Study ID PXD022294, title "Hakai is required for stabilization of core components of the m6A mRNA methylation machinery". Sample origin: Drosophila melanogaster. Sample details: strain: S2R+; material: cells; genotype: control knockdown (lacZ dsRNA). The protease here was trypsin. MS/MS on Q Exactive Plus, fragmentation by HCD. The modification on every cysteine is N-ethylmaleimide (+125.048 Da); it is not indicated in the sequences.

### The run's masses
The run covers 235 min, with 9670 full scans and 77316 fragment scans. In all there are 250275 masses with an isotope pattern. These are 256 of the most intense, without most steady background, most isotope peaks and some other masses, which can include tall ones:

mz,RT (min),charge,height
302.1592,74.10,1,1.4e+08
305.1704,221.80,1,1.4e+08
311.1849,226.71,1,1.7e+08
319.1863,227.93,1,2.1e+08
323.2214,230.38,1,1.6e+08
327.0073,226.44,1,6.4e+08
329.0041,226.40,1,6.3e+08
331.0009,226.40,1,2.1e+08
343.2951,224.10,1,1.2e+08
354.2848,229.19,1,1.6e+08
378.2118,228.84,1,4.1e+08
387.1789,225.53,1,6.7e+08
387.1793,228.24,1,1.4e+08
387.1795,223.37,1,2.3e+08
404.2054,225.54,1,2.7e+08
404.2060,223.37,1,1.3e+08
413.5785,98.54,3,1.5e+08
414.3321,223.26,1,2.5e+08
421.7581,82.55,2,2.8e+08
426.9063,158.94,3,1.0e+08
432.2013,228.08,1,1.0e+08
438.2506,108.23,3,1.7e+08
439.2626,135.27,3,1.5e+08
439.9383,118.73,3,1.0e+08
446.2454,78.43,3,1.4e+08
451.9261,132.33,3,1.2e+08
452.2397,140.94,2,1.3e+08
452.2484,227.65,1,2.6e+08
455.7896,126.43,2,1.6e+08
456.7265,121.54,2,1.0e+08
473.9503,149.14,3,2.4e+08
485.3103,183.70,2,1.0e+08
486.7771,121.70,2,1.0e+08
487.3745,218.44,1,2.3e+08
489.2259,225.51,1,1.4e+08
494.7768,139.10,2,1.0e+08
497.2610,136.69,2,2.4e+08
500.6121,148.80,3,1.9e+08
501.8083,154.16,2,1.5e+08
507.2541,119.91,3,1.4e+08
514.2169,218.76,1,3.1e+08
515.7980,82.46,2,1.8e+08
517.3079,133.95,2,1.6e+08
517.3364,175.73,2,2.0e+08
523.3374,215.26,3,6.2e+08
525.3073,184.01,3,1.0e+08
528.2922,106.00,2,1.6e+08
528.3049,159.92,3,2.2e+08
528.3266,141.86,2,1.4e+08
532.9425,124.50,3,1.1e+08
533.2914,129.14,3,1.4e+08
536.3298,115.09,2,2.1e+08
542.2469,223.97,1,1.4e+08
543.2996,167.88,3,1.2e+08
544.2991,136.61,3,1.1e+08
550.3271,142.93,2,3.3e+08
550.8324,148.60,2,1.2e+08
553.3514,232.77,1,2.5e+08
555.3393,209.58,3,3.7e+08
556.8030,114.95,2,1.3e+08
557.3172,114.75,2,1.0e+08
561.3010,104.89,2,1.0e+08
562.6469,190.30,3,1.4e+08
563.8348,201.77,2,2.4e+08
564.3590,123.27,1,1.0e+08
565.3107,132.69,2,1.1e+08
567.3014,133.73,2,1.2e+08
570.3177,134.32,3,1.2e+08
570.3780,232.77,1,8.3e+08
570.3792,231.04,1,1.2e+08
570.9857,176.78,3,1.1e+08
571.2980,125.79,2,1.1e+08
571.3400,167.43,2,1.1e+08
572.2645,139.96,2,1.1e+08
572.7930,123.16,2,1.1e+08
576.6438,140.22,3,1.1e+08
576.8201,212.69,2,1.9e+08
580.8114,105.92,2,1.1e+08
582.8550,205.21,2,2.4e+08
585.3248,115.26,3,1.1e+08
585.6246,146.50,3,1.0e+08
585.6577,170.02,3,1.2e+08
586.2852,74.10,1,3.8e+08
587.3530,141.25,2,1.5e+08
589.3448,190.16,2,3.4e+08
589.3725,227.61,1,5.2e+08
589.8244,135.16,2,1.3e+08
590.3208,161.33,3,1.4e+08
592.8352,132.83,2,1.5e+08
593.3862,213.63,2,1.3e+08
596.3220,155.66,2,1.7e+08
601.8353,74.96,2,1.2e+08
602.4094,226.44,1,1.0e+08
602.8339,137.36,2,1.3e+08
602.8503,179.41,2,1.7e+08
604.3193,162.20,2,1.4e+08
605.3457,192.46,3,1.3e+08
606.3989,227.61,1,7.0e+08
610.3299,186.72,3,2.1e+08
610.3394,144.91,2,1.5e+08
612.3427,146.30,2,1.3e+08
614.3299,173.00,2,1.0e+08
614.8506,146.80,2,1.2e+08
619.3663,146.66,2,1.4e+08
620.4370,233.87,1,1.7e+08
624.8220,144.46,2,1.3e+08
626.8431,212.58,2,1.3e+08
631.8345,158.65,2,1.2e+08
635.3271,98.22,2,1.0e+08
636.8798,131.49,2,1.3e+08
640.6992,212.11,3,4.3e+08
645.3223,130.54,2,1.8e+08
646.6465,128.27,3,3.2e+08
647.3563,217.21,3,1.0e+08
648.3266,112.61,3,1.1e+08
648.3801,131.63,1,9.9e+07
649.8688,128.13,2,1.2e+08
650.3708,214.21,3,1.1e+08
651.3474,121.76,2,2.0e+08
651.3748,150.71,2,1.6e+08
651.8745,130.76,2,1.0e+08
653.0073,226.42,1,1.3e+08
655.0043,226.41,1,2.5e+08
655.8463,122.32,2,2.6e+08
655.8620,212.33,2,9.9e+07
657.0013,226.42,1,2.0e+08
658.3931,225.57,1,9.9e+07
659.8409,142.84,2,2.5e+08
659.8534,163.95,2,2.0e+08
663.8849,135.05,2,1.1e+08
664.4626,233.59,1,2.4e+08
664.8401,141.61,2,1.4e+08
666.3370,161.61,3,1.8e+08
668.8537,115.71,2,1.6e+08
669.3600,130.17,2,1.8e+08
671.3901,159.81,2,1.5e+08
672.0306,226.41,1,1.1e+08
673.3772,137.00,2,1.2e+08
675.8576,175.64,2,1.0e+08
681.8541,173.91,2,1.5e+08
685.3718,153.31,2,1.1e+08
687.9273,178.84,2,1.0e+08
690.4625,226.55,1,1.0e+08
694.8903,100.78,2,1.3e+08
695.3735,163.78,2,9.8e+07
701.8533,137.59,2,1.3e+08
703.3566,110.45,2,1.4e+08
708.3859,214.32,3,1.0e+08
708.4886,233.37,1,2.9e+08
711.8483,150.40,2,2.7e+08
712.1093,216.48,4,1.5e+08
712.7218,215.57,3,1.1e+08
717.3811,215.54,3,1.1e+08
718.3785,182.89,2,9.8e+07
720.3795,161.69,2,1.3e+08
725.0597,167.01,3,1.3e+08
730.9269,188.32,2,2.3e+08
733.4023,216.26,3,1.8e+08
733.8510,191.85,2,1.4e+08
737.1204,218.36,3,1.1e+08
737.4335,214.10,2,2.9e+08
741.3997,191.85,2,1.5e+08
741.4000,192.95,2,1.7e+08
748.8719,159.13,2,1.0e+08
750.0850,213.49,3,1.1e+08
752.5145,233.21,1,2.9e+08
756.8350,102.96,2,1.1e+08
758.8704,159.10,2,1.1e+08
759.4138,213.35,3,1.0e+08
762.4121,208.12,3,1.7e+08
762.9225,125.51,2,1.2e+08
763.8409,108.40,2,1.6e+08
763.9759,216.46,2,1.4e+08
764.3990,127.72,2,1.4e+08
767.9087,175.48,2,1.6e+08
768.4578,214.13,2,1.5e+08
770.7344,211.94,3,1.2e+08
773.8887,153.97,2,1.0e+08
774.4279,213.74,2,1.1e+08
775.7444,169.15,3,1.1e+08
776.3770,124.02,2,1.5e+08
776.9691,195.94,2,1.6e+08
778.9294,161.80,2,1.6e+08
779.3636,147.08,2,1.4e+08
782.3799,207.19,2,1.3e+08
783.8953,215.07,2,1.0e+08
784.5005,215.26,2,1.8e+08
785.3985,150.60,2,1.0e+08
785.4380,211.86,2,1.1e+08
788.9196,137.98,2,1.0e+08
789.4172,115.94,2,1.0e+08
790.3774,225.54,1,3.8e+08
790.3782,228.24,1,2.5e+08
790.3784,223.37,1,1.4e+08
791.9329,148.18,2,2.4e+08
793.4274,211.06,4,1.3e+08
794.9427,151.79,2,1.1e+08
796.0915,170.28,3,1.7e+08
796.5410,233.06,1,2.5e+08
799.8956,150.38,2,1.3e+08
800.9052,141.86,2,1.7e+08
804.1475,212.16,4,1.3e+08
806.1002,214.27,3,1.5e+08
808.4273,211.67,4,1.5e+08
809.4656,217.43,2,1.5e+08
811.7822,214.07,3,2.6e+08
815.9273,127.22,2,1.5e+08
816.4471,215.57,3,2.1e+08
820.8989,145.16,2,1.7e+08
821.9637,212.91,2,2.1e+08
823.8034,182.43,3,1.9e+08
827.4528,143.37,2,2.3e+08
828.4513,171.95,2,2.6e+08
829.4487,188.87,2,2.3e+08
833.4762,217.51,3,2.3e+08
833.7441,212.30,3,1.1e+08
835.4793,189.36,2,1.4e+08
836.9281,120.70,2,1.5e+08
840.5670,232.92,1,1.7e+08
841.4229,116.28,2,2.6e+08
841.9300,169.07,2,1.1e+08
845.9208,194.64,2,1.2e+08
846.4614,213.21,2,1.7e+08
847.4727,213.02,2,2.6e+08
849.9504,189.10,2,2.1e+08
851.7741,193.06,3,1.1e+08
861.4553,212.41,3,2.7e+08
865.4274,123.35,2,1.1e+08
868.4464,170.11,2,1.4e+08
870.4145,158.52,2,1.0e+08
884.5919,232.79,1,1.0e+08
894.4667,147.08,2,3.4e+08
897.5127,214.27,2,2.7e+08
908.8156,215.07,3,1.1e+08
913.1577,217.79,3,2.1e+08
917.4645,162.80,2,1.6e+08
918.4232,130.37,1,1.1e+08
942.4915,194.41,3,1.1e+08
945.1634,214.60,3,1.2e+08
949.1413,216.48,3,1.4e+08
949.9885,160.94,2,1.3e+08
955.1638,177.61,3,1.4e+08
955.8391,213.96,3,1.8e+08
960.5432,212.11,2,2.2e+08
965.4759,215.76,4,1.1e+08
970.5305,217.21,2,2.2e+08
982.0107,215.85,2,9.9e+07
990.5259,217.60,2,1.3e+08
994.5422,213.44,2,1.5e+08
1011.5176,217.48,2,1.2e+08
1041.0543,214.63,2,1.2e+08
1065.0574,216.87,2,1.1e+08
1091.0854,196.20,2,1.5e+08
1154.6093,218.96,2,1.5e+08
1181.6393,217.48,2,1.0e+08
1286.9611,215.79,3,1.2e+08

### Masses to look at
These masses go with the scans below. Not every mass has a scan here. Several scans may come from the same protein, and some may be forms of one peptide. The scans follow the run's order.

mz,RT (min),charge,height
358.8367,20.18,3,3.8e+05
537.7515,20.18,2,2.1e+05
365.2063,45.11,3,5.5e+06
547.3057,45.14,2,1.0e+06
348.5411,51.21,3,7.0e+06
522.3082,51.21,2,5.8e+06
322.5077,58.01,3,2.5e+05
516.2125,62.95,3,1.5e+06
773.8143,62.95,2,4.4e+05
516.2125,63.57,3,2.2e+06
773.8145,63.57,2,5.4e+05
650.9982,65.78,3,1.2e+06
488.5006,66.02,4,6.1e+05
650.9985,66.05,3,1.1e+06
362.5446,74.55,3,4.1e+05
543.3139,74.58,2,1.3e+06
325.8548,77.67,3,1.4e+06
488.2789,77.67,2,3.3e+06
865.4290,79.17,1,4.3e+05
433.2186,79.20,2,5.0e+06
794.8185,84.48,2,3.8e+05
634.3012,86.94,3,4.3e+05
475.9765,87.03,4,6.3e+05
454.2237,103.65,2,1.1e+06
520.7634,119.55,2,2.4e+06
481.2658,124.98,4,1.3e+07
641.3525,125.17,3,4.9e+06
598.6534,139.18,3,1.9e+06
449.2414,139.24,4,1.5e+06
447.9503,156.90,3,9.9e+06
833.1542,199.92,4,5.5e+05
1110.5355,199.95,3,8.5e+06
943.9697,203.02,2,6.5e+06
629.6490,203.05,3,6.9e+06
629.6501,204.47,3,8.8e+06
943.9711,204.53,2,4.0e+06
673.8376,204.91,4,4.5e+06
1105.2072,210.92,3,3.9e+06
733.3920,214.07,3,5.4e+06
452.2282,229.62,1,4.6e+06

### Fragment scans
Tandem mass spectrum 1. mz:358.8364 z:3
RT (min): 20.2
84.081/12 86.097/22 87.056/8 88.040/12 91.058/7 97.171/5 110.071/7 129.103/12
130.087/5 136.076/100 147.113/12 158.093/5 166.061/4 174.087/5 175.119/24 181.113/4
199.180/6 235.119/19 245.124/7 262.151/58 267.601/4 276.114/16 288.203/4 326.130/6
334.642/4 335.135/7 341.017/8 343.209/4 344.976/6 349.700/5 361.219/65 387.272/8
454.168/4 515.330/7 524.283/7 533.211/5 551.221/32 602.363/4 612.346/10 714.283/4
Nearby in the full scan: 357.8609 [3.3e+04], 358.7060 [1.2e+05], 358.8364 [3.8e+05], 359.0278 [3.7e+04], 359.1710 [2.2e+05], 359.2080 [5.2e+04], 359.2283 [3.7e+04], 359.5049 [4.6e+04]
Interpretation: PHSNDYVSR 0.99
Peaks accounted for:
- imm. N, 87.056
- imm. D, 88.040
- imm. H, 110.071
- imm. Y, 136.076
- y1-NH3, 158.093
- y1, 175.119
- y3^2+, 181.113
- b2, 235.119
- y2-NH3, 245.124
- y2, 262.151
- b5-NH3^2+, 267.601
- b5^2+, 276.114
- y3-H2O, 343.209
- y3, 361.219
- internal-HSND, 454.168
- y4, 524.283
- b5-H2O, 533.211
- b5, 551.221
- b6, 714.283

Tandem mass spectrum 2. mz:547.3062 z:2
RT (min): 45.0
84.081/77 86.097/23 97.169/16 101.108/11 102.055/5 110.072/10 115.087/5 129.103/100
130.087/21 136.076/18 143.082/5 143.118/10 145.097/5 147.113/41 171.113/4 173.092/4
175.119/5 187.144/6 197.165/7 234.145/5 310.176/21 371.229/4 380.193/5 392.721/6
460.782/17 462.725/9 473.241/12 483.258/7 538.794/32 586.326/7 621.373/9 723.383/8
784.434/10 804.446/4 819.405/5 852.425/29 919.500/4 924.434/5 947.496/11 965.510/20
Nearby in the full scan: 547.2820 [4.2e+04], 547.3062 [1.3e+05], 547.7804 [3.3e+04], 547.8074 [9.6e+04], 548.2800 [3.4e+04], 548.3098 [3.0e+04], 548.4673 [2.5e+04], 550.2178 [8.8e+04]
Interpretation: KIEHLYYK 0.99
Peaks accounted for:
- imm. K-NH3, 84.081
- imm. L/I, 86.097
- a1, 101.108
- imm. E, 102.055
- imm. H, 110.072
- y1-H2O, 129.103
- y1-NH3, 130.087
- imm. Y, 136.076
- y1, 147.113
- y2, 310.176
- b3, 371.229
- internal-IEH, 380.193
- b6^2+, 392.721
- y3, 473.241
- y7^2+, 483.258
- p-NH3^2+, 538.794
- y4, 586.326
- b5, 621.373
- y5, 723.383
- b6, 784.434
- y6, 852.425
- a7, 919.500
- b7, 947.496
- y7, 965.510

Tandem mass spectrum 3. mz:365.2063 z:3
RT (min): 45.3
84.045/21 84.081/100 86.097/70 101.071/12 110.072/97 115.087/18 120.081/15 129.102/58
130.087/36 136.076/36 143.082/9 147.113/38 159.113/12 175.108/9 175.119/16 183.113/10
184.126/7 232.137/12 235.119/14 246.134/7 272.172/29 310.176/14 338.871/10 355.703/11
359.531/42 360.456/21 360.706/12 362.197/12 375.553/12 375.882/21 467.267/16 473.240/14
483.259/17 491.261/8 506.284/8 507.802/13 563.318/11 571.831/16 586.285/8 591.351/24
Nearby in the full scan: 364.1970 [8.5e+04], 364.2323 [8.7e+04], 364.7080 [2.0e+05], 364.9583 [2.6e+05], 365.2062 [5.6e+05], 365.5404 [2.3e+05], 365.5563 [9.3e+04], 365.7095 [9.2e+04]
Same neutral mass as scan 2, at another charge and at about the same time. Shared peaks include that scan's y1, y2, y3 and y7^2+.
Interpretation: KIEHLYYK 0.99
Peaks accounted for:
- imm. E-H2O, 84.045
- imm. K-NH3, 84.081
- imm. L/I, 86.097
- imm. H, 110.072
- y1-H2O, 129.102
- y1-NH3, 130.087
- imm. Y, 136.076
- y1, 147.113
- b4-NH3^2+, 246.134
- y2, 310.176
- p-NH3^3+, 359.531
- y5^2+, 362.197
- y3, 473.240
- y7^2+, 483.259
- b4-NH3, 491.261

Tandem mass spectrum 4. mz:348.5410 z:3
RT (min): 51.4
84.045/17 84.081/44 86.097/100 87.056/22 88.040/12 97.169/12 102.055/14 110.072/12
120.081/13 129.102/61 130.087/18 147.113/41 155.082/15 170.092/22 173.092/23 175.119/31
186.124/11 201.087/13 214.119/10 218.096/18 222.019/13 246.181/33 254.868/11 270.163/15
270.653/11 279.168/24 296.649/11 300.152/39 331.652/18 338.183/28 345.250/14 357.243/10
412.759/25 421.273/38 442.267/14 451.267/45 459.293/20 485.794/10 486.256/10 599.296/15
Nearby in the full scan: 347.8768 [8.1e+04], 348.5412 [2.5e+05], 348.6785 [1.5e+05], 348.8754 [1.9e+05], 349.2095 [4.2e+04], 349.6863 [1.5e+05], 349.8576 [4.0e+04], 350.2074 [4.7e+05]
Interpretation: LKDEVNVVK 0.99
Peaks accounted for:
- imm. E-H2O, 84.045
- imm. K-NH3, 84.081
- imm. L/I, 86.097
- imm. N, 87.056
- imm. D, 88.040
- imm. E, 102.055
- y1-H2O, 129.102
- y1-NH3, 130.087
- y1, 147.113
- y2, 246.181
- y3, 345.250
- y4-NH3, 442.267
- y4, 459.293
- b4, 486.256

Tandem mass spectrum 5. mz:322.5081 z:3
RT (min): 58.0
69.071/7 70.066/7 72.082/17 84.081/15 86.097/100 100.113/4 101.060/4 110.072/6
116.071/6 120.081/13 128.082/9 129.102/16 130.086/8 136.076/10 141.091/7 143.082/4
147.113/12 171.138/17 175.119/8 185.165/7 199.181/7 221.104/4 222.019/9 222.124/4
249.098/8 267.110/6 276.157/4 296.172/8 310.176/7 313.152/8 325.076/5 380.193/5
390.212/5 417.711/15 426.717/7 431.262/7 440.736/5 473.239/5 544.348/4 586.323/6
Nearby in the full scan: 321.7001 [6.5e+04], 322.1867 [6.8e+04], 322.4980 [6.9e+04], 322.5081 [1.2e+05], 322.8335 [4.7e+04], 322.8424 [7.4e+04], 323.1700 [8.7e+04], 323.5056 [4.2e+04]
Relative to scan 3, the neutral mass is about 128.09 Da lighter. Recurring here: that scan's y1, y2 and y3.
Interpretation: IEHLYYK 0.99
Peaks accounted for:
- imm. K-NH3, 84.081
- imm. L/I, 86.097
- imm. H, 110.072
- y1-H2O, 129.102
- y1-NH3, 130.086
- imm. Y, 136.076
- y1, 147.113
- internal-EH-H2O, 249.098
- internal-EH, 267.110
- y2, 310.176
- b3, 380.193
- y6-H2O^2+, 417.711
- y6^2+, 426.717
- y3, 473.239
- y4, 586.323

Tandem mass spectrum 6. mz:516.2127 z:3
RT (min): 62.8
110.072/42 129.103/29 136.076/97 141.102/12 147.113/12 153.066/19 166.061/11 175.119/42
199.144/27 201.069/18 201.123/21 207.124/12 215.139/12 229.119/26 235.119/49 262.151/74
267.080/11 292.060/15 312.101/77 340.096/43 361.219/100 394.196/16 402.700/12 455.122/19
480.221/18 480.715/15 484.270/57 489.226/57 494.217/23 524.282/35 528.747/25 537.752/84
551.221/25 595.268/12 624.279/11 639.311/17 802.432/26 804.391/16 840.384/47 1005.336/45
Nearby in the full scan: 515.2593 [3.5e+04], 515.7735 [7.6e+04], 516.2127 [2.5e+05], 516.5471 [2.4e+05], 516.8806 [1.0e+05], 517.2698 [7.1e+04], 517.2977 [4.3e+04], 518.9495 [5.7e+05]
Compared with scan 1, this peptide measures about 472.13 Da heavier. Recurring here: scan 1's y1, y2, y3 and y4.
Interpretation: ECDPHSNDYVSR 0.99
Peaks accounted for:
- imm. H, 110.072
- imm. Y, 136.076
- y1, 175.119
- internal-PH-CO, 207.124
- internal-PH, 235.119
- y2, 262.151
- b2-H2O, 340.096
- y3, 361.219
- b3-H2O, 455.122
- y8-H2O^2+, 480.221
- y8-NH3^2+, 480.715
- y8^2+, 489.226
- y4, 524.282
- y9-H2O^2+, 528.747
- y9^2+, 537.752
- internal-PHSND, 551.221
- y10^2+, 595.268
- y5, 639.311
- y7, 840.384
- b8-H2O, 1005.336

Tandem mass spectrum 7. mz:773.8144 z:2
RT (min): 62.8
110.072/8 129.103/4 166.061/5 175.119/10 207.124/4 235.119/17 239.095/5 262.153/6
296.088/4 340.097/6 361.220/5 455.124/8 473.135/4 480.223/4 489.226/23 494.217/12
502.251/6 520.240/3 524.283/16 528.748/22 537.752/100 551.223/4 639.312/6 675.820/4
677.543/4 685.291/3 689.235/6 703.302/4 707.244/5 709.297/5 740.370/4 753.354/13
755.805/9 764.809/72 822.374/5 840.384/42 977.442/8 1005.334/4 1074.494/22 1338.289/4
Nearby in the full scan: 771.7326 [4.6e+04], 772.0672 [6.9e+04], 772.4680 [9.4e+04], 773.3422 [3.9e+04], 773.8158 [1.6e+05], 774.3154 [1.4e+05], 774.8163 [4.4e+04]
The same neutral mass as scan 6, in a different charge state and at about the same time. Shared peaks include that scan's y1, y2, y3, y4, y5, y7, y8^2+ and y9^2+.
Interpretation: ECDPHSNDYVSR 0.99
Peaks accounted for:
- imm. H, 110.072
- y1, 175.119
- internal-PH-CO, 207.124
- internal-PH, 235.119
- y2, 262.153
- b2-H2O, 340.097
- y3, 361.220
- b3-H2O, 455.124
- b3, 473.135
- y8-H2O^2+, 480.223
- y8^2+, 489.226
- y4, 524.283
- y9-H2O^2+, 528.748
- y9^2+, 537.752
- internal-PHSND, 551.223
- y5, 639.312
- b5-H2O, 689.235
- b5, 707.244
- y11^2+, 709.297
- y6, 753.354
- p-H2O^2+, 764.809
- y7-H2O, 822.374
- y7, 840.384
- y8, 977.442
- b8-H2O, 1005.334
- y9, 1074.494

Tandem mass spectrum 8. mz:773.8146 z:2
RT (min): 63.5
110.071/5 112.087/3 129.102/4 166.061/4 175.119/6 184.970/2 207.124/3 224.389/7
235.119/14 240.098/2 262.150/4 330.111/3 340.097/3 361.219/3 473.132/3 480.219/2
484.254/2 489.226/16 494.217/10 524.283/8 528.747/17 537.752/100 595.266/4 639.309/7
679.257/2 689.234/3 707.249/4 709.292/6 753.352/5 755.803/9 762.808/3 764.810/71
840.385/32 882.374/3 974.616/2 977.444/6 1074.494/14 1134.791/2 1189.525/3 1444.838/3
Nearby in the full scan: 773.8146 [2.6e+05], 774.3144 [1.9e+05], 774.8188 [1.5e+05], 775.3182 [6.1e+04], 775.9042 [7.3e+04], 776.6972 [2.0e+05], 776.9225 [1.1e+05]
The same precursor as scan 7. Shared peaks include scan 7's y5, y6, y7, y8, y8^2+, y9, y9^2+ and y11^2+.
Interpretation: ECDPHSNDYVSR 0.99
Peaks accounted for:
- imm. H, 110.071
- imm. R-NH3, 112.087
- y1, 175.119
- internal-PH-CO, 207.124
- internal-PH, 235.119
- y2, 262.150
- a2, 330.111
- b2-H2O, 340.097
- y3, 361.219
- b3, 473.132
- y8-H2O^2+, 480.219
- y8^2+, 489.226
- y4, 524.283
- y9-H2O^2+, 528.747
- y9^2+, 537.752
- y10^2+, 595.266
- y5, 639.309
- b5-H2O, 689.234
- b5, 707.249
- y11^2+, 709.292
- y6, 753.352
- p-H2O^2+, 764.810
- y7, 840.385
- y8, 977.444
- y9, 1074.494
- y10, 1189.525

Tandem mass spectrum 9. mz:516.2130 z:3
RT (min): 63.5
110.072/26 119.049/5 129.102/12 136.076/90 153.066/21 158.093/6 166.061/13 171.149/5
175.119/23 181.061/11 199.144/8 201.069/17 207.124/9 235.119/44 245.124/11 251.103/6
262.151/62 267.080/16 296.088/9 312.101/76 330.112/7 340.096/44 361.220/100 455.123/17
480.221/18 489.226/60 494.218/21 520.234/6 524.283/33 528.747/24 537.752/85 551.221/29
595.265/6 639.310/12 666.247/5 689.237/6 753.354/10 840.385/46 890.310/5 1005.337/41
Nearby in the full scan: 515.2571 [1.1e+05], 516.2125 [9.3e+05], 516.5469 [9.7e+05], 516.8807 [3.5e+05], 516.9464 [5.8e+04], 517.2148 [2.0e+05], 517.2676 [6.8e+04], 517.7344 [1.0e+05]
The same precursor as scan 6. The peaks in common include that scan's y2, y3, y4, y5, y7, y8^2+, y9^2+ and y10^2+.
Interpretation: ECDPHSNDYVSR 0.99
Peaks accounted for:
- imm. H, 110.072
- imm. Y, 136.076
- y1-NH3, 158.093
- y1, 175.119
- internal-PH-CO, 207.124
- internal-PH, 235.119
- y2-NH3, 245.124
- y2, 262.151
- a2, 330.112
- b2-H2O, 340.096
- y3, 361.220
- b3-H2O, 455.123
- y8-H2O^2+, 480.221
- y8^2+, 489.226
- y4, 524.283
- y9-H2O^2+, 528.747
- y9^2+, 537.752
- internal-PHSND, 551.221
- y10^2+, 595.265
- y5, 639.310
- b5-H2O, 689.237
- y6, 753.354
- y7, 840.385
- b7-H2O, 890.310
- b8-H2O, 1005.337

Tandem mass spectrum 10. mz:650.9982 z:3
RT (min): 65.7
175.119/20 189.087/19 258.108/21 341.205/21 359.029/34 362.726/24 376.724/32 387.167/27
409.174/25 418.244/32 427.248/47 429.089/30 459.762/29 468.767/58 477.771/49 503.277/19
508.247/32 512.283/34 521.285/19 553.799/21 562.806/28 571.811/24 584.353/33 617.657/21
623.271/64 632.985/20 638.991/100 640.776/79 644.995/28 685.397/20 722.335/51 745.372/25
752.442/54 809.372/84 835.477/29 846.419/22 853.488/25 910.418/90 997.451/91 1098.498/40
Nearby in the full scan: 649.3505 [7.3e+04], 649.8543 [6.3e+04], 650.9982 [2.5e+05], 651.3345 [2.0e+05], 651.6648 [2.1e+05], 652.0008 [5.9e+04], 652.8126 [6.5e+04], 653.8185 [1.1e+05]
Interpretation: KRGELPATTSTSVDVM(+15.99)DK 0.99
Peaks accounted for:
- internal-TS, 189.087
- b6^2+, 341.205
- b7^2+, 376.724
- y3, 409.174
- b8-H2O^2+, 418.244
- b8^2+, 427.248
- b9-H2O^2+, 468.767
- b9^2+, 477.771
- y4, 508.247
- b10-H2O^2+, 512.283
- b10^2+, 521.285
- b11-H2O^2+, 562.806
- b11^2+, 571.811
- b5, 584.353
- y5, 623.271
- p-H2O^3+, 644.995
- y6, 722.335
- y7-CH4SO, 745.372
- b7, 752.442
- y7, 809.372
- b8-H2O, 835.477
- y8-CH4SO, 846.419
- b8, 853.488
- y8, 910.418
- y9, 997.451
- y10, 1098.498

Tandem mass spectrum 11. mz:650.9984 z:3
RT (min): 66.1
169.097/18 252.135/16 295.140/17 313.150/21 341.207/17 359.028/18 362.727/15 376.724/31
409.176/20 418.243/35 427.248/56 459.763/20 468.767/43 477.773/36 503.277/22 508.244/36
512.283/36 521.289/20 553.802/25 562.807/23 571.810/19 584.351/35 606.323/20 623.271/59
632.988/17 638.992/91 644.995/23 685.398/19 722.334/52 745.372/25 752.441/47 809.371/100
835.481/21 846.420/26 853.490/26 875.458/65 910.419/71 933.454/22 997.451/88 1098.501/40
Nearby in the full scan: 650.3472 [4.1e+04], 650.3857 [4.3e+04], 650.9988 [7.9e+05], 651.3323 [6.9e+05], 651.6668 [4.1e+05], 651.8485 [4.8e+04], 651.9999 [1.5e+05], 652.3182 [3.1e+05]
Same precursor as scan 10 and at about the same time. Shared peaks include scan 10's y3, y4, y5, y6, y7, y8, y9 and y10.
Interpretation: KRGELPATTSTSVDVM(+15.99)DK 0.99
Peaks accounted for:
- internal-PA, 169.097
- b6^2+, 341.207
- b7^2+, 376.724
- y3, 409.176
- b8-H2O^2+, 418.243
- b8^2+, 427.248
- b9-H2O^2+, 468.767
- b9^2+, 477.773
- y4, 508.244
- b10-H2O^2+, 512.283
- b10^2+, 521.289
- b11-H2O^2+, 562.807
- b11^2+, 571.810
- b5, 584.351
- b12-H2O^2+, 606.323
- y5, 623.271
- p-H2O^3+, 644.995
- y6, 722.334
- y7-CH4SO, 745.372
- b7, 752.441
- y7, 809.371
- b8-H2O, 835.481
- y8-CH4SO, 846.420
- b8, 853.490
- y8, 910.419
- y9-CH4SO, 933.454
- y9, 997.451
- y10, 1098.501

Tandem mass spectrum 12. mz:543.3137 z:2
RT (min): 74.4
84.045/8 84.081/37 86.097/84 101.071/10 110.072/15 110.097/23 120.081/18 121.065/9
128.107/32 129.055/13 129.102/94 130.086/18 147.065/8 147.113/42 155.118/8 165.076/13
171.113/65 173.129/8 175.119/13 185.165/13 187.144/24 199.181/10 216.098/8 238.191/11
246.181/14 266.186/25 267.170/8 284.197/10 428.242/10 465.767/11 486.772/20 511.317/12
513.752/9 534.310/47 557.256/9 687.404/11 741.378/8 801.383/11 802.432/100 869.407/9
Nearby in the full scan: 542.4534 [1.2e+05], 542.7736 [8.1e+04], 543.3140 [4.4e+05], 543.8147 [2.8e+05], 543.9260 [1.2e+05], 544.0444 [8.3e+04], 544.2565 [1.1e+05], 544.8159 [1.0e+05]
Interpretation: (+42.01)-LKDEVNVVK 0.85; else another sequence or form 0.15
Peaks accounted for:
- imm. E-H2O, 84.045
- imm. K-NH3, 84.081
- imm. L/I, 86.097
- a1, 128.107
- y1-H2O, 129.102
- y1-NH3, 130.086
- y1, 147.113
- y2, 246.181
- b2-H2O, 266.186
- b2-NH3, 267.170
- b2, 284.197
- y8^2+, 465.767
- p-H2O^2+, 534.310
- y6, 687.404
- b6, 741.378
- y7, 802.432

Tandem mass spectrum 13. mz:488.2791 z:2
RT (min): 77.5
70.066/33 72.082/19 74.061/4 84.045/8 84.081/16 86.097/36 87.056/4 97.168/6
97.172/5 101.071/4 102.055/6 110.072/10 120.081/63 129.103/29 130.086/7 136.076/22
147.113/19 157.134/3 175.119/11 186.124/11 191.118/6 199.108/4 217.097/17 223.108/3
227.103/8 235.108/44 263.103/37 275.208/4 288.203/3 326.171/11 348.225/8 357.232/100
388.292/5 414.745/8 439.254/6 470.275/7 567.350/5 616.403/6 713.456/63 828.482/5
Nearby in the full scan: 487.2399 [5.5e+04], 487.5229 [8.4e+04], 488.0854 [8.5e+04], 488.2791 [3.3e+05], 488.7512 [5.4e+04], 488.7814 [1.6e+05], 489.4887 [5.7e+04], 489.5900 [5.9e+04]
Interpretation: FDPEVLKK 0.99
Peaks accounted for:
- imm. P, 70.066
- imm. V, 72.082
- imm. E-H2O, 84.045
- imm. K-NH3, 84.081
- imm. L/I, 86.097
- imm. E, 102.055
- imm. F, 120.081
- y1-H2O, 129.103
- y1-NH3, 130.086
- y1, 147.113
- internal-PE-CO, 199.108
- internal-PE, 227.103
- a2, 235.108
- b2, 263.103
- y2, 275.208
- internal-PEV, 326.171
- y6-H2O^2+, 348.225
- y6^2+, 357.232
- y3, 388.292
- y7^2+, 414.745
- internal-PEVL, 439.254
- internal-PEVLK, 567.350
- y5, 616.403
- y6, 713.456
- y7, 828.482

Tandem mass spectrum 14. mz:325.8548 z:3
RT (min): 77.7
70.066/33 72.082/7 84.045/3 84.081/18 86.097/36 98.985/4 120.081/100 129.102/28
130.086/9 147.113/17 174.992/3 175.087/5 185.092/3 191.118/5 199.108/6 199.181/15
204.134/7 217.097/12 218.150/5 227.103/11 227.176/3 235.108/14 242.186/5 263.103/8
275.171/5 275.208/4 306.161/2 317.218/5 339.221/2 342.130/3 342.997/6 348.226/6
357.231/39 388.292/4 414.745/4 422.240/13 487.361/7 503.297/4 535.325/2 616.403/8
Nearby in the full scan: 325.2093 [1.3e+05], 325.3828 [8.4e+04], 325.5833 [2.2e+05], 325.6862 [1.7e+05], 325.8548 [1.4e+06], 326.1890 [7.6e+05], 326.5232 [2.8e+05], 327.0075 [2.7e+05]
The same neutral mass as scan 13, at another charge and at about the same time. Recurring here: scan 13's b2, y1, y2, y3, y5, y6^2+ and y7^2+.
Interpretation: FDPEVLKK 0.99
Peaks accounted for:
- imm. P, 70.066
- imm. V, 72.082
- imm. E-H2O, 84.045
- imm. K-NH3, 84.081
- imm. L/I, 86.097
- imm. F, 120.081
- y1-H2O, 129.102
- y1-NH3, 130.086
- y1, 147.113
- internal-PE-CO, 199.108
- internal-PE, 227.103
- a2, 235.108
- internal-LK, 242.186
- b2, 263.103
- y2, 275.208
- internal-DPE, 342.130
- y6-H2O^2+, 348.226
- y6^2+, 357.231
- y3, 388.292
- y7^2+, 414.745
- y4, 487.361
- y5, 616.403

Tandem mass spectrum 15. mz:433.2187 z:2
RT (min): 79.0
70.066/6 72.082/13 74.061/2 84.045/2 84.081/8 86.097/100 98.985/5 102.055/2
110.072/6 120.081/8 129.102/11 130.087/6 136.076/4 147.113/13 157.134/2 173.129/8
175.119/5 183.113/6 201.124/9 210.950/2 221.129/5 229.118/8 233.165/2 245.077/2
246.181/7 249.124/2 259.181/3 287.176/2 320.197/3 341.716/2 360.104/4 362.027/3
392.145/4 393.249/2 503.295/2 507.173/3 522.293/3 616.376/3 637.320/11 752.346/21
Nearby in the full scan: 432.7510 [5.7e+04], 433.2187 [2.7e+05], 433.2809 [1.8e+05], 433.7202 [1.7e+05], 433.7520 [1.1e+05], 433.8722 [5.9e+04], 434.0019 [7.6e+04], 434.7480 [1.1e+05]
Interpretation: LDDEFVK 0.99
Peaks accounted for:
- imm. V, 72.082
- imm. E-H2O, 84.045
- imm. K-NH3, 84.081
- imm. L/I, 86.097
- imm. E, 102.055
- imm. F, 120.081
- y1-H2O, 129.102
- y1-NH3, 130.087
- y1, 147.113
- a2, 201.124
- b2, 229.118
- internal-DE, 245.077
- y2, 246.181
- internal-DDE, 360.104
- internal-DEF, 392.145
- y3, 393.249
- internal-DDEF, 507.173
- y4, 522.293
- y5, 637.320
- y6, 752.346

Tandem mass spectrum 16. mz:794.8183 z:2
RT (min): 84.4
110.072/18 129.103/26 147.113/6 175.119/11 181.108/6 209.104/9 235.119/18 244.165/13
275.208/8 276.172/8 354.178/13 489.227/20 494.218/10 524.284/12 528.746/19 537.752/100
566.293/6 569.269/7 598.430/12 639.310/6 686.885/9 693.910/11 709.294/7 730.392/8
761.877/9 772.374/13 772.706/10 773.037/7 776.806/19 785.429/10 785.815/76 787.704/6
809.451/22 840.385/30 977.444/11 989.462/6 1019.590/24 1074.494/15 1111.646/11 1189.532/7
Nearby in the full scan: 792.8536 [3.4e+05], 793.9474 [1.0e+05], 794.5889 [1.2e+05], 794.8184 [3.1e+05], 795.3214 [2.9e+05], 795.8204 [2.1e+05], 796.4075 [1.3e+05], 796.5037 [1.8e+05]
Compared with scan 9, this peptide measures about 42.00 Da heavier. The peaks in common include scan 9's y1, y4, y5, y7, y8^2+ and y9^2+.
Interpretation: (+42.01)-ECDPHSNDYVSR 0.85; else another sequence or form 0.15
Peaks accounted for:
- imm. H, 110.072
- y1, 175.119
- internal-PH, 235.119
- y8^2+, 489.227
- y4, 524.284
- y9-H2O^2+, 528.746
- y9^2+, 537.752
- y5, 639.310
- y11^2+, 709.294
- p-H2O^2+, 785.815
- y7, 840.385
- y8, 977.444
- y9, 1074.494
- y10, 1189.532

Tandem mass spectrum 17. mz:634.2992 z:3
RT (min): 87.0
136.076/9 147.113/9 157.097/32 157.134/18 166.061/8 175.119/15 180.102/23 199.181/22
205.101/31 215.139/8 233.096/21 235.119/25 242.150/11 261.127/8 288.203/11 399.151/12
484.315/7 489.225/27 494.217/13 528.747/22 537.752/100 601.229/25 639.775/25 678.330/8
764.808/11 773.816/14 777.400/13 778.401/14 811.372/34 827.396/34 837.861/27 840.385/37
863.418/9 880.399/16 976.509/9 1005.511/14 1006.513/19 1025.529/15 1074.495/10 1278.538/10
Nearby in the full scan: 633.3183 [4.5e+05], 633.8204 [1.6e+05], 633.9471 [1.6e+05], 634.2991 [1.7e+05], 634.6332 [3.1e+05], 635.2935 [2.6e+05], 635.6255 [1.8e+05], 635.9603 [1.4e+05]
Compared with scan 9, the neutral mass is about 354.26 Da heavier. The peaks in common include that scan's y1, y7, y8^2+ and y9^2+.
Interpretation: LLKECDPHSNDYVSR 0.99
Peaks accounted for:
- imm. Y, 136.076
- y1, 175.119
- a2, 199.181
- internal-PH, 235.119
- b4, 484.315
- y8^2+, 489.225
- y9-H2O^2+, 528.747
- y9^2+, 537.752
- internal-KECD, 601.229
- y12-H2O^2+, 764.808
- y12^2+, 773.816
- b13-H2O^2+, 811.372
- b6, 827.396
- y13^2+, 837.861
- y7, 840.385
- y9, 1074.495

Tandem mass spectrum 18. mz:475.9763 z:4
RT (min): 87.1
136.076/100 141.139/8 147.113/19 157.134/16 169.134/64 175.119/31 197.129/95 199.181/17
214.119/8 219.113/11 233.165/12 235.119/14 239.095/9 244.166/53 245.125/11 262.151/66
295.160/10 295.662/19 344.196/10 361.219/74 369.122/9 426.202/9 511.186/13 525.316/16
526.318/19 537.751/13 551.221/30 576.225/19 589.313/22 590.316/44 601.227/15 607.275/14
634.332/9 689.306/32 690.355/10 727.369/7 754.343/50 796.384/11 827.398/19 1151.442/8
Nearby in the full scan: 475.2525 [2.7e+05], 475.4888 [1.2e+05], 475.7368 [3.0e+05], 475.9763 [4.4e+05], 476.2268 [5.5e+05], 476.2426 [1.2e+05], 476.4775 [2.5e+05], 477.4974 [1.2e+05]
The same neutral mass as scan 17, at another charge and at about the same time. Recurring here: that scan's b6, y1 and y9^2+.
Interpretation: LLKECDPHSNDYVSR 0.90
Peaks accounted for:
- imm. Y, 136.076
- b3-H2O^2+, 169.134
- y1, 175.119
- a2, 199.181
- internal-PH, 235.119
- y2-NH3, 245.125
- y2, 262.151
- y3-NH3, 344.196
- y3, 361.219
- y9^2+, 537.751
- internal-PHSND, 551.221
- internal-KECD, 601.227
- b11^2+, 689.306
- b6, 827.398

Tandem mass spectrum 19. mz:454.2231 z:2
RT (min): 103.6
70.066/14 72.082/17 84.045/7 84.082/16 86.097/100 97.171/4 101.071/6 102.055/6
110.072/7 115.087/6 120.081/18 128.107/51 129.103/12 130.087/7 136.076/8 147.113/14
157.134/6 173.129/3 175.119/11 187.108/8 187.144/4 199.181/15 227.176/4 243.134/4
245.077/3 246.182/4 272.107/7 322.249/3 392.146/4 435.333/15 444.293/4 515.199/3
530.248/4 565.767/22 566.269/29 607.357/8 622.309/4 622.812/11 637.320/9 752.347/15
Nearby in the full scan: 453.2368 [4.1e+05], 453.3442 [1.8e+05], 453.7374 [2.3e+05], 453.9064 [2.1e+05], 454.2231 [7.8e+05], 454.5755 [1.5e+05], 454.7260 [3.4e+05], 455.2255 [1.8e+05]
Against scan 15, the neutral mass is about 42.01 Da heavier. The peaks in common include that scan's y1, y2, y5 and y6.
Interpretation: (+42.01)-LDDEFVK 0.75; else another sequence or form 0.25
Peaks accounted for:
- imm. V, 72.082
- imm. E-H2O, 84.045
- imm. K-NH3, 84.082
- imm. L/I, 86.097
- imm. E, 102.055
- imm. F, 120.081
- a1, 128.107
- y1-H2O, 129.103
- y1-NH3, 130.087
- y1, 147.113
- a2, 243.134
- internal-DE, 245.077
- y2, 246.182
- internal-DEF, 392.146
- b4, 515.199
- y5, 637.320
- y6, 752.347

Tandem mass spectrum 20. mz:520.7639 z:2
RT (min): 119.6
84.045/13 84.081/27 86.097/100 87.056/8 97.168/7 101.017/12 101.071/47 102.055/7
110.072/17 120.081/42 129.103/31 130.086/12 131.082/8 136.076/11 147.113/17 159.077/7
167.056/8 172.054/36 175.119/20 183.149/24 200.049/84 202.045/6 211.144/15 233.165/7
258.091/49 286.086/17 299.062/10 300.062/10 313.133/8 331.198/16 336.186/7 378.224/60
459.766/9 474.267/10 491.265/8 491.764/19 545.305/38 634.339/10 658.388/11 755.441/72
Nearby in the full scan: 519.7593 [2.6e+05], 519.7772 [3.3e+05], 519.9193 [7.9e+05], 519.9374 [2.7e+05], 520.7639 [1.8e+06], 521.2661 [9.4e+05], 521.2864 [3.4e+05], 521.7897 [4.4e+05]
Interpretation: GCPLAAVER 0.99
Peaks accounted for:
- imm. E-H2O, 84.045
- imm. L/I, 86.097
- imm. E, 102.055
- y1, 175.119
- internal-PL-CO, 183.149
- internal-PL, 211.144
- a2, 258.091
- b2, 286.086
- y7^2+, 378.224
- y4, 474.267
- y5, 545.305
- y6, 658.388
- y7, 755.441

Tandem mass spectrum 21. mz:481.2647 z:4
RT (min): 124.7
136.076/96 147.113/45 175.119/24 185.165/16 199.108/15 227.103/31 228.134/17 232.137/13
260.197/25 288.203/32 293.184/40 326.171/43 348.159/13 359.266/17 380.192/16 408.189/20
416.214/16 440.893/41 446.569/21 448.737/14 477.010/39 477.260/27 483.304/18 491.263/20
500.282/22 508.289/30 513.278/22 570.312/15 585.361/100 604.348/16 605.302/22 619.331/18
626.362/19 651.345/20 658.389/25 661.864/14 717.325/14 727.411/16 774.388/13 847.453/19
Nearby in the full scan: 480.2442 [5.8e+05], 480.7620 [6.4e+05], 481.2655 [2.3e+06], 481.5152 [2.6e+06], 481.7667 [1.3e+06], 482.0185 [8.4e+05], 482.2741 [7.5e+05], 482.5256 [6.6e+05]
Interpretation: KIEHLYYKFDPEVLK 0.99
Peaks accounted for:
- imm. Y, 136.076
- y1, 147.113
- internal-PE-CO, 199.108
- internal-PE, 227.103
- y2, 260.197
- y5^2+, 293.184
- internal-PEV, 326.171
- y3, 359.266
- internal-IEH, 380.192
- b10^3+, 446.569
- p-NH3^4+, 477.010
- p-NH3^4+ isotope, 477.260
- b4-NH3, 491.263
- b4, 508.289
- y5, 585.361
- b5-NH3, 604.348
- y10^2+, 651.345
- y7, 847.453

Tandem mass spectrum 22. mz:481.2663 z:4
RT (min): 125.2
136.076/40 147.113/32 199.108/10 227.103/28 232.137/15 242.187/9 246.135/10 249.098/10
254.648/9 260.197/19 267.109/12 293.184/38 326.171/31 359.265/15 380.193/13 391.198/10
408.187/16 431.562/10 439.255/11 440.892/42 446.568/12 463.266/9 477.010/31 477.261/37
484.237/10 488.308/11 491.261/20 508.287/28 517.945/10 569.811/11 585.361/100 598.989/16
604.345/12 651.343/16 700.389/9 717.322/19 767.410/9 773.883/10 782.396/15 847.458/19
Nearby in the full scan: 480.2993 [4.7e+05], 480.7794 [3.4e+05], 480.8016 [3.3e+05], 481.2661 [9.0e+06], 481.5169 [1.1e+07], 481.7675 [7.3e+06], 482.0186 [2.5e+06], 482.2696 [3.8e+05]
The same precursor as scan 21 and at about the same time. Shared peaks include scan 21's b10^3+, y1, y2, y3, y5, y5^2+, y7 and y10^2+.
Interpretation: KIEHLYYKFDPEVLK 0.99
Peaks accounted for:
- imm. Y, 136.076
- y1, 147.113
- internal-PE-CO, 199.108
- internal-PE, 227.103
- b2, 242.187
- b4-NH3^2+, 246.135
- internal-EH-H2O, 249.098
- b4^2+, 254.648
- y2, 260.197
- internal-EH, 267.109
- y5^2+, 293.184
- internal-PEV, 326.171
- y3, 359.265
- internal-IEH, 380.193
- internal-KFD, 391.198
- internal-PEVL, 439.255
- b10^3+, 446.568
- p-NH3^4+, 477.010
- p-NH3^4+ isotope, 477.261
- y4, 488.308
- b4-NH3, 491.261
- b4, 508.287
- y12^3+, 517.945
- y9^2+, 569.811
- y5, 585.361
- b5-NH3, 604.345
- y10^2+, 651.343
- y6, 700.389
- b6-NH3, 767.410
- b12-NH3^2+, 773.883
- b12^2+, 782.396
- y7, 847.458

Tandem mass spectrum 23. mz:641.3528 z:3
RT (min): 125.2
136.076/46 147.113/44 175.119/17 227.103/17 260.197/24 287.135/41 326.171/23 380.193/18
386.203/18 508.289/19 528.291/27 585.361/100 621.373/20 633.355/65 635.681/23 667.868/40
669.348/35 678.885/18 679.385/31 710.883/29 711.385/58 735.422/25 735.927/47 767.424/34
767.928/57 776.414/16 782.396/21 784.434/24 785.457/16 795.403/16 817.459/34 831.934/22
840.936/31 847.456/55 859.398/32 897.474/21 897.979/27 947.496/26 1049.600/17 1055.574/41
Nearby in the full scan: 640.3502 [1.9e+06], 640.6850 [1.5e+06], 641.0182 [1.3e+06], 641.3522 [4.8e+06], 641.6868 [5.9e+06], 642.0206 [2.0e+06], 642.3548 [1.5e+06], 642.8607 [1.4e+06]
Same neutral mass as scan 22, in a different charge state and at about the same time. Recurring here: scan 22's b4, b12^2+, y1, y2, y5 and y7.
Interpretation: KIEHLYYKFDPEVLK 0.99
Peaks accounted for:
- imm. Y, 136.076
- y1, 147.113
- internal-PE, 227.103
- y2, 260.197
- internal-PEV, 326.171
- internal-IEH, 380.193
- b4, 508.289
- y5, 585.361
- b5, 621.373
- p-NH3^3+, 635.681
- b10^2+, 669.348
- y12^2+, 776.414
- b12^2+, 782.396
- b6, 784.434
- b13^2+, 831.934
- y13^2+, 840.936
- y7, 847.456
- y14^2+, 897.474
- y14^2+ isotope, 897.979
- b7, 947.496

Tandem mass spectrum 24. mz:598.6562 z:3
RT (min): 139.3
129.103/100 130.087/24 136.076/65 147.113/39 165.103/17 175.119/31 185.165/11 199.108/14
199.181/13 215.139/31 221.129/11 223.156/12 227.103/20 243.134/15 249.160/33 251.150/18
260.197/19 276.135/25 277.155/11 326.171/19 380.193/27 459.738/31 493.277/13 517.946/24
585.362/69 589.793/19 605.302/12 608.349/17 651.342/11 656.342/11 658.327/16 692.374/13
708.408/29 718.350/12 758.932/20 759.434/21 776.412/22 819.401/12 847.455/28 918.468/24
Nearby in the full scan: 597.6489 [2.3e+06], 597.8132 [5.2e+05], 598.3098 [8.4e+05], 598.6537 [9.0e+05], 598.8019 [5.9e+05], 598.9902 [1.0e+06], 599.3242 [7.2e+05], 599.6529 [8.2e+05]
Relative to scan 21, the neutral mass is about 128.08 Da lighter. Recurring here: scan 21's y1, y2, y5, y7 and y10^2+.
Interpretation: IEHLYYKFDPEVLK 0.99
Peaks accounted for:
- y1-H2O, 129.103
- y1-NH3, 130.087
- imm. Y, 136.076
- y1, 147.113
- internal-PE-CO, 199.108
- a2, 215.139
- internal-HL-CO, 223.156
- internal-PE, 227.103
- b2, 243.134
- internal-LY-CO, 249.160
- internal-HL, 251.150
- y2, 260.197
- internal-LY, 277.155
- internal-PEV, 326.171
- b3, 380.193
- b4, 493.277
- y12^3+, 517.946
- y5, 585.362
- b9^2+, 605.302
- y10^2+, 651.342
- b5, 656.342
- b11^2+, 718.350
- y12^2+, 776.412
- b6, 819.401
- y7, 847.455

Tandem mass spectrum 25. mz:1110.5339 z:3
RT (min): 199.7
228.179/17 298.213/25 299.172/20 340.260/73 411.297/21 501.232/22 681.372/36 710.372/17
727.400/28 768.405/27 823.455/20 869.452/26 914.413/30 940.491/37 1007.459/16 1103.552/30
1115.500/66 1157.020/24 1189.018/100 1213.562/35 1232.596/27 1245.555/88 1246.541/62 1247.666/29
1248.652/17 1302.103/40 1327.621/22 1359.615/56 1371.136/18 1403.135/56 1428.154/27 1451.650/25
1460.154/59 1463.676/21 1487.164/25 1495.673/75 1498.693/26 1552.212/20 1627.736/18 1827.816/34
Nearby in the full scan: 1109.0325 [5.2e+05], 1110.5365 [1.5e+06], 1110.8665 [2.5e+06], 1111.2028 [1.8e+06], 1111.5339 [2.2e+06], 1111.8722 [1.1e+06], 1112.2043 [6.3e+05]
Interpretation: LLLANADIIM(+31.99)SESVAEEHEEYATSPFYVR 0.85; else another sequence or form 0.15
Peaks accounted for:
- internal-LLA, 298.213
- internal-LAN, 299.172
- b3, 340.260
- b4, 411.297
- y5, 681.372
- y6, 768.405
- y7, 869.452
- y15^2+, 914.413
- y8, 940.491
- y17^2+, 1007.459
- y9, 1103.552
- y19^2+, 1115.500
- y10, 1232.596
- y24^2+, 1403.135
- y25-NH3^2+, 1451.650
- y25^2+, 1460.154
- y26-NH3^2+, 1487.164
- y26^2+, 1495.673
- y12, 1498.693
- y27^2+, 1552.212
- y13, 1627.736
- y15, 1827.816

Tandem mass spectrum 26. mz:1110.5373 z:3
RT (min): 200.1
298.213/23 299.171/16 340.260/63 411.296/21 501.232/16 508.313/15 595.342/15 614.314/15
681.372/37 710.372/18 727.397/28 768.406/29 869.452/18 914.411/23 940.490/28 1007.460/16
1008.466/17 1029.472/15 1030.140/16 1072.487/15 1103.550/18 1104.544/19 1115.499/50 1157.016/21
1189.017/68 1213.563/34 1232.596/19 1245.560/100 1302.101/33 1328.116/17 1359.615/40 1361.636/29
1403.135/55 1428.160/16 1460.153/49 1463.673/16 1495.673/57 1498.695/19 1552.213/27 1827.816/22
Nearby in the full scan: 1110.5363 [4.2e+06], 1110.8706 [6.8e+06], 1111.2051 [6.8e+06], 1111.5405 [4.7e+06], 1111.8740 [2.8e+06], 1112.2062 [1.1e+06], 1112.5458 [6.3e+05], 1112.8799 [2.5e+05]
The same precursor as scan 25 and at about the same time. Recurring here: that scan's y15, y15^2+, y17^2+, y19^2+, y24^2+, y25^2+, y26^2+ and y27^2+.
Interpretation: LLLANADIIM(+31.99)SESVAEEHEEYATSPFYVR 0.85; else another sequence or form 0.15
Peaks accounted for:
- internal-LLA, 298.213
- internal-LAN, 299.171
- b3, 340.260
- b4, 411.296
- b5-NH3, 508.313
- y5, 681.372
- y6, 768.406
- y7, 869.452
- y15^2+, 914.411
- y8, 940.490
- y17^2+, 1007.460
- y9, 1103.550
- y9 isotope, 1104.544
- y19^2+, 1115.499
- y10, 1232.596
- y11, 1361.636
- y24^2+, 1403.135
- y25^2+, 1460.153
- y26^2+, 1495.673
- y12, 1498.695
- y27^2+, 1552.213
- y15, 1827.816

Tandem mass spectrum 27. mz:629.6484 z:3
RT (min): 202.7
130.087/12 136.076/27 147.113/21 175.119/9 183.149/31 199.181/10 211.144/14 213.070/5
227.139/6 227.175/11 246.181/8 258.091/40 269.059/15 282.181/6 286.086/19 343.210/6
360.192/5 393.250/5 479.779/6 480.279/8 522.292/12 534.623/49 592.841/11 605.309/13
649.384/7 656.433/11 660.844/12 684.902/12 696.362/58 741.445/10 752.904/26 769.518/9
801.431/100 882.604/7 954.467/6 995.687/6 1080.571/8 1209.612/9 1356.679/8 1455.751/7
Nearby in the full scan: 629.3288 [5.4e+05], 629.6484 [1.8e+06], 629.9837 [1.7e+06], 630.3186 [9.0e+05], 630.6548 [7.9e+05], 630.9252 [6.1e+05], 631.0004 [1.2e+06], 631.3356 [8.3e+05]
Compared with scan 15, this peptide measures about 1021.50 Da heavier. Shared peaks include that scan's y1, y2, y3 and y4.
Interpretation: GCPLAAVERLDDEFVK 0.99
Peaks accounted for:
- y1-NH3, 130.087
- y1, 147.113
- internal-PL-CO, 183.149
- internal-PL, 211.144
- y2, 246.181
- a2, 258.091
- internal-PLA, 282.181
- b2, 286.086
- y3, 393.250
- y4, 522.292
- y14^3+, 534.623
- y11^2+, 660.844
- y12^2+, 696.362
- y13^2+, 752.904
- y14^2+, 801.431

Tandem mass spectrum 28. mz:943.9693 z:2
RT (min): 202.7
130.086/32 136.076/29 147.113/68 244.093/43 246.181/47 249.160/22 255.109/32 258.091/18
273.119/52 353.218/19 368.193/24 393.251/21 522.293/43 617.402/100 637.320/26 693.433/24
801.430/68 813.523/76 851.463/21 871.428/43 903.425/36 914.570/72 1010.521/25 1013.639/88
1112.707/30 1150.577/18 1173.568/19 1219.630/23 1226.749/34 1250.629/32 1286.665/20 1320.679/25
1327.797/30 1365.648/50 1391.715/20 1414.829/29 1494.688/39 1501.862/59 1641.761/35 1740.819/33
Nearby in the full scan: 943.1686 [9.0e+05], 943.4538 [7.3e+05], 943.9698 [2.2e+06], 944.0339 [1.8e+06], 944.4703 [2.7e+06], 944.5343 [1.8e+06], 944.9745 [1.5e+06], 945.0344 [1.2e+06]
The same neutral mass as scan 27, at another charge and at about the same time. Shared peaks include that scan's y1, y2, y3, y4 and y14^2+.
Interpretation: GCPLAAVERLDDEFVK 0.99
Peaks accounted for:
- y1-NH3, 130.086
- y1, 147.113
- y2, 246.181
- a2, 258.091
- internal-PLAA, 353.218
- y3, 393.251
- y4, 522.293
- y5, 637.320
- y14^2+, 801.430
- y9, 1150.577
- b11, 1250.629
- y11, 1320.679
- b12, 1365.648
- y12, 1391.715
- b13, 1494.688
- b14, 1641.761
- b15, 1740.819
Apparently also in the isolation window: GNTLSSTNVVTPVPFLLK, 2+, precursor 944.03. Ions: b3 273.119, y5 617.402, y7 813.523, y8 914.570, y9 1013.639, y10 1112.707, y11 1226.749, y12 1327.797, y13 1414.829, y14 1501.862

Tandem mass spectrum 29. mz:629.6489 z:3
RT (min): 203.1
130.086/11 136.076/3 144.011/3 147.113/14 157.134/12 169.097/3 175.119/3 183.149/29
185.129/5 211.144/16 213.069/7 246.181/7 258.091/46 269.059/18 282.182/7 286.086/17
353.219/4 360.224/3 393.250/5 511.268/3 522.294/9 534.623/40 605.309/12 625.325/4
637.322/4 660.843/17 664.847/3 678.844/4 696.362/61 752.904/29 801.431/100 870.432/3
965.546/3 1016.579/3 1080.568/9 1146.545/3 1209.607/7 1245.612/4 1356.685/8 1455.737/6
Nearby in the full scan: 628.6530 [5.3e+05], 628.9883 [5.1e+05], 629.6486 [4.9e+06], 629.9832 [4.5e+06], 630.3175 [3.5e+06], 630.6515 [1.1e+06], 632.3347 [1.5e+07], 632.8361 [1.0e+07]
Same neutral mass as scan 28, in a different charge state and at about the same time. Recurring here: that scan's y1, y2, y3, y4, y5 and y14^2+.
Interpretation: GCPLAAVERLDDEFVK 0.99
Peaks accounted for:
- y1-NH3, 130.086
- y1, 147.113
- internal-LA-CO, 157.134
- internal-PL-CO, 183.149
- internal-LA, 185.129
- internal-PL, 211.144
- y2, 246.181
- a2, 258.091
- internal-PLA, 282.182
- b2, 286.086
- internal-PLAA, 353.219
- y3, 393.250
- y8^2+, 511.268
- y4, 522.294
- y14^3+, 534.623
- y10^2+, 625.325
- y5, 637.322
- y11^2+, 660.843
- y12^2+, 696.362
- y13^2+, 752.904
- y14^2+, 801.431

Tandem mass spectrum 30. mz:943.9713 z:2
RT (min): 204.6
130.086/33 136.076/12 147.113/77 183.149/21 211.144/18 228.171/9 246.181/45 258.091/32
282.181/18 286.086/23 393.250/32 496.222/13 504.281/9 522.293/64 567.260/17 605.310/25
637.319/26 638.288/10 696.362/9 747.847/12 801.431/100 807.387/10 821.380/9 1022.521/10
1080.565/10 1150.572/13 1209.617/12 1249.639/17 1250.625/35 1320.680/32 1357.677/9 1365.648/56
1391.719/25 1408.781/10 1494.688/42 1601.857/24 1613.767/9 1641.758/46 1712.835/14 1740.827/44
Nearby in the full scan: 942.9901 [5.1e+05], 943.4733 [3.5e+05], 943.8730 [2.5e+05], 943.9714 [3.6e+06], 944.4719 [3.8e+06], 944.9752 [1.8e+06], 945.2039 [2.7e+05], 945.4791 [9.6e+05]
The same neutral mass as scan 29, at another charge. Shared peaks include that scan's b2, y1, y2, y3, y4, y5, y12^2+ and y14^2+.
Interpretation: GCPLAAVERLDDEFVK 0.99
Peaks accounted for:
- y1-NH3, 130.086
- y1, 147.113
- internal-PL-CO, 183.149
- internal-PL, 211.144
- y2-H2O, 228.171
- y2, 246.181
- a2, 258.091
- internal-PLA, 282.181
- b2, 286.086
- y3, 393.250
- b4, 496.222
- y4-H2O, 504.281
- y4, 522.293
- b5, 567.260
- y5, 637.319
- y12^2+, 696.362
- b13^2+, 747.847
- y14^2+, 801.431
- b14^2+, 821.380
- y9, 1150.572
- y10, 1249.639
- b11, 1250.625
- y11, 1320.680
- b12, 1365.648
- y12, 1391.719
- b13, 1494.688
- y14, 1601.857
- a14, 1613.767
- b14, 1641.758
- a15, 1712.835
- b15, 1740.827

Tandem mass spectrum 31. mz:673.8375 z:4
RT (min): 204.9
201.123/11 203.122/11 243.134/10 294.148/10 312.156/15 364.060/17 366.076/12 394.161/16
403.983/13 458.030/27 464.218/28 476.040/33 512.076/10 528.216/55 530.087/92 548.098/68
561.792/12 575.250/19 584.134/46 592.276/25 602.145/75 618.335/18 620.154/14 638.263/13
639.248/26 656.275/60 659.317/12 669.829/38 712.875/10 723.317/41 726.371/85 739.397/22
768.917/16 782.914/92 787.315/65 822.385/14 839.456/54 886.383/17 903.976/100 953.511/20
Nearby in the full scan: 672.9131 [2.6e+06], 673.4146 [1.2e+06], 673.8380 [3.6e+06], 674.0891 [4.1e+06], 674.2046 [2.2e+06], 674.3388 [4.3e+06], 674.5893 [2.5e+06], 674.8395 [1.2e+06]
Interpretation: ISEPM(+15.99)KLEHWALLLEVMQSMM(+31.99)K 0.15; else ISEPM(+15.99)KLEHWALLLEVMQSM(+31.99)MK 0.15; else ISEPMKLEHW(+15.99)ALLLEVMQSM(+31.99)MK 0.05; else another sequence or form 0.65
The site of the modification is ambiguous.
Peaks accounted for (best match):
- b2, 201.123
- internal-LE, 243.134
- b3-H2O, 312.156
- y6^2+, 394.161
- y4, 528.216
- y5-H2O, 638.263
- y5-NH3, 639.248
- y5, 656.275
- b11^2+, 669.829
- b12^2+, 726.371
- b13^2+, 782.914
- y6, 787.315
- b14^2+, 839.456
- y7, 886.383
- b15^2+, 903.976
- b16^2+, 953.511

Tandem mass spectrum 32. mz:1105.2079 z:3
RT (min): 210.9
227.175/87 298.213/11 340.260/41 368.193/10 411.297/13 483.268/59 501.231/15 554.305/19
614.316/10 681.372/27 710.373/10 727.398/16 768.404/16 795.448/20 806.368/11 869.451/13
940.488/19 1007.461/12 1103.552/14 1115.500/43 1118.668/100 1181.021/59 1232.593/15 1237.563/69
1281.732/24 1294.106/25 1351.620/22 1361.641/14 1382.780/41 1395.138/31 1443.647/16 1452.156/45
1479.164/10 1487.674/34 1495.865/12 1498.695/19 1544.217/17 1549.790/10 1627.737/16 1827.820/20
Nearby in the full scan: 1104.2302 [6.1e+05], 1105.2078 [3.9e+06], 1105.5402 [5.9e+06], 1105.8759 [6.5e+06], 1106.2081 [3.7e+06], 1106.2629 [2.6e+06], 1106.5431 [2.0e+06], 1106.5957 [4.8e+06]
Compared with scan 25, the neutral mass is about 15.98 Da lighter. Shared peaks include scan 25's y8, y9, y10, y12, y13, y15, y17^2+ and y19^2+. Moved by the same mass, divided by the ion's charge: scan 25's y24^2+ to 1395.138, y25^2+ to 1452.156, y26^2+ to 1487.674, y27^2+ to 1544.217.
Interpretation: LLLANADIIM(+15.99)SESVAEEHEEYATSPFYVR 0.99
Peaks accounted for:
- b2, 227.175
- internal-LLA, 298.213
- b3, 340.260
- b4, 411.297
- y5, 681.372
- y6, 768.404
- y7, 869.451
- y8, 940.488
- y17^2+, 1007.461
- y9, 1103.552
- y19^2+, 1115.500
- y10, 1232.593
- y11, 1361.641
- y24^2+, 1395.138
- y25-NH3^2+, 1443.647
- y25^2+, 1452.156
- y26-NH3^2+, 1479.164
- y26^2+, 1487.674
- y12, 1498.695
- y27^2+, 1544.217
- y13, 1627.737
- y15, 1827.820

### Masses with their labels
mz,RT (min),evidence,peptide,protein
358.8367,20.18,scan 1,PHSNDYVSR,eIF3c
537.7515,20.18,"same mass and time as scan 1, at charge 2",PHSNDYVSR,eIF3c
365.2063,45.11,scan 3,KIEHLYYK,eIF3c
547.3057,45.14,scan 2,KIEHLYYK,eIF3c
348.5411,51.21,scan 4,LKDEVNVVK,eIF3c
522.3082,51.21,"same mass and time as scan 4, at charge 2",LKDEVNVVK,eIF3c
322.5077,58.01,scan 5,IEHLYYK,eIF3c
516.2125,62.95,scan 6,ECDPHSNDYVSR,eIF3c
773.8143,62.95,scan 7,ECDPHSNDYVSR,eIF3c
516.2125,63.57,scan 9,ECDPHSNDYVSR,eIF3c
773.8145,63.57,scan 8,ECDPHSNDYVSR,eIF3c
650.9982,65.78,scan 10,KRGELPATTSTSVDVM(+15.99)DK,eIF3c
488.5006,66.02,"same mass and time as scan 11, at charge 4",KRGELPATTSTSVDVM(+15.99)DK,eIF3c
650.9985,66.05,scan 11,KRGELPATTSTSVDVM(+15.99)DK,eIF3c
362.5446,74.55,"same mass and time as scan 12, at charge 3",(+42.01)-LKDEVNVVK,eIF3c
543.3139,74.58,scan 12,(+42.01)-LKDEVNVVK,eIF3c
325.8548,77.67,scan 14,FDPEVLKK,eIF3c
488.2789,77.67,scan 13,FDPEVLKK,eIF3c
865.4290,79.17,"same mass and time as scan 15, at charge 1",LDDEFVK,eIF3c
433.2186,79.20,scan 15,LDDEFVK,eIF3c
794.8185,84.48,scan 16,(+42.01)-ECDPHSNDYVSR,eIF3c
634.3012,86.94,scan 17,LLKECDPHSNDYVSR,eIF3c
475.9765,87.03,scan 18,LLKECDPHSNDYVSR,eIF3c
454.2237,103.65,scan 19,(+42.01)-LDDEFVK (uncertain),"eIF3c, if the peptide is right"
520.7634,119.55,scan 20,GCPLAAVER,eIF3c
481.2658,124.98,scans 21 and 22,KIEHLYYKFDPEVLK,eIF3c
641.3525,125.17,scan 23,KIEHLYYKFDPEVLK,eIF3c
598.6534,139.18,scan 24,IEHLYYKFDPEVLK,eIF3c
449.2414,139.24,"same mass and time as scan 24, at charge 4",IEHLYYKFDPEVLK,eIF3c
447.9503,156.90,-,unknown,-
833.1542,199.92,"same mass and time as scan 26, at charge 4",LLLANADIIM(+31.99)SESVAEEHEEYATSPFYVR,eIF3c
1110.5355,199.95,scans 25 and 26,LLLANADIIM(+31.99)SESVAEEHEEYATSPFYVR,eIF3c
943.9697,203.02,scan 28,GCPLAAVERLDDEFVK,eIF3c
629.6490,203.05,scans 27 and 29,GCPLAAVERLDDEFVK,eIF3c
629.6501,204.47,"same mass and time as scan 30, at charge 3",GCPLAAVERLDDEFVK,eIF3c
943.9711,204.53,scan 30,GCPLAAVERLDDEFVK,eIF3c
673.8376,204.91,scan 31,ISEPM(+15.99)KLEHWALLLEVMQSMM(+31.99)K (only a guess),"eIF3c, if the peptide is right"
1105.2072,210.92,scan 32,LLLANADIIM(+15.99)SESVAEEHEEYATSPFYVR,eIF3c
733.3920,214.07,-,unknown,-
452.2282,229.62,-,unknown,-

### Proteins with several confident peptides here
- Scans 1, 2, 3, 4, 5, 6, 7, 8, 9, 10, 11, 12, 13, 14, 15, 16, 17, 18, 20, 21, 22, 23, 24, 25, 26, 27, 28, 29, 30 and 32: 14 peptides of Eukaryotic translation initiation factor 3 subunit C (eIF3c, A1ZAX1). These scans cover residues 390-458 and 483-516 of its 910 residues. Scans 19 and 31 may belong here too.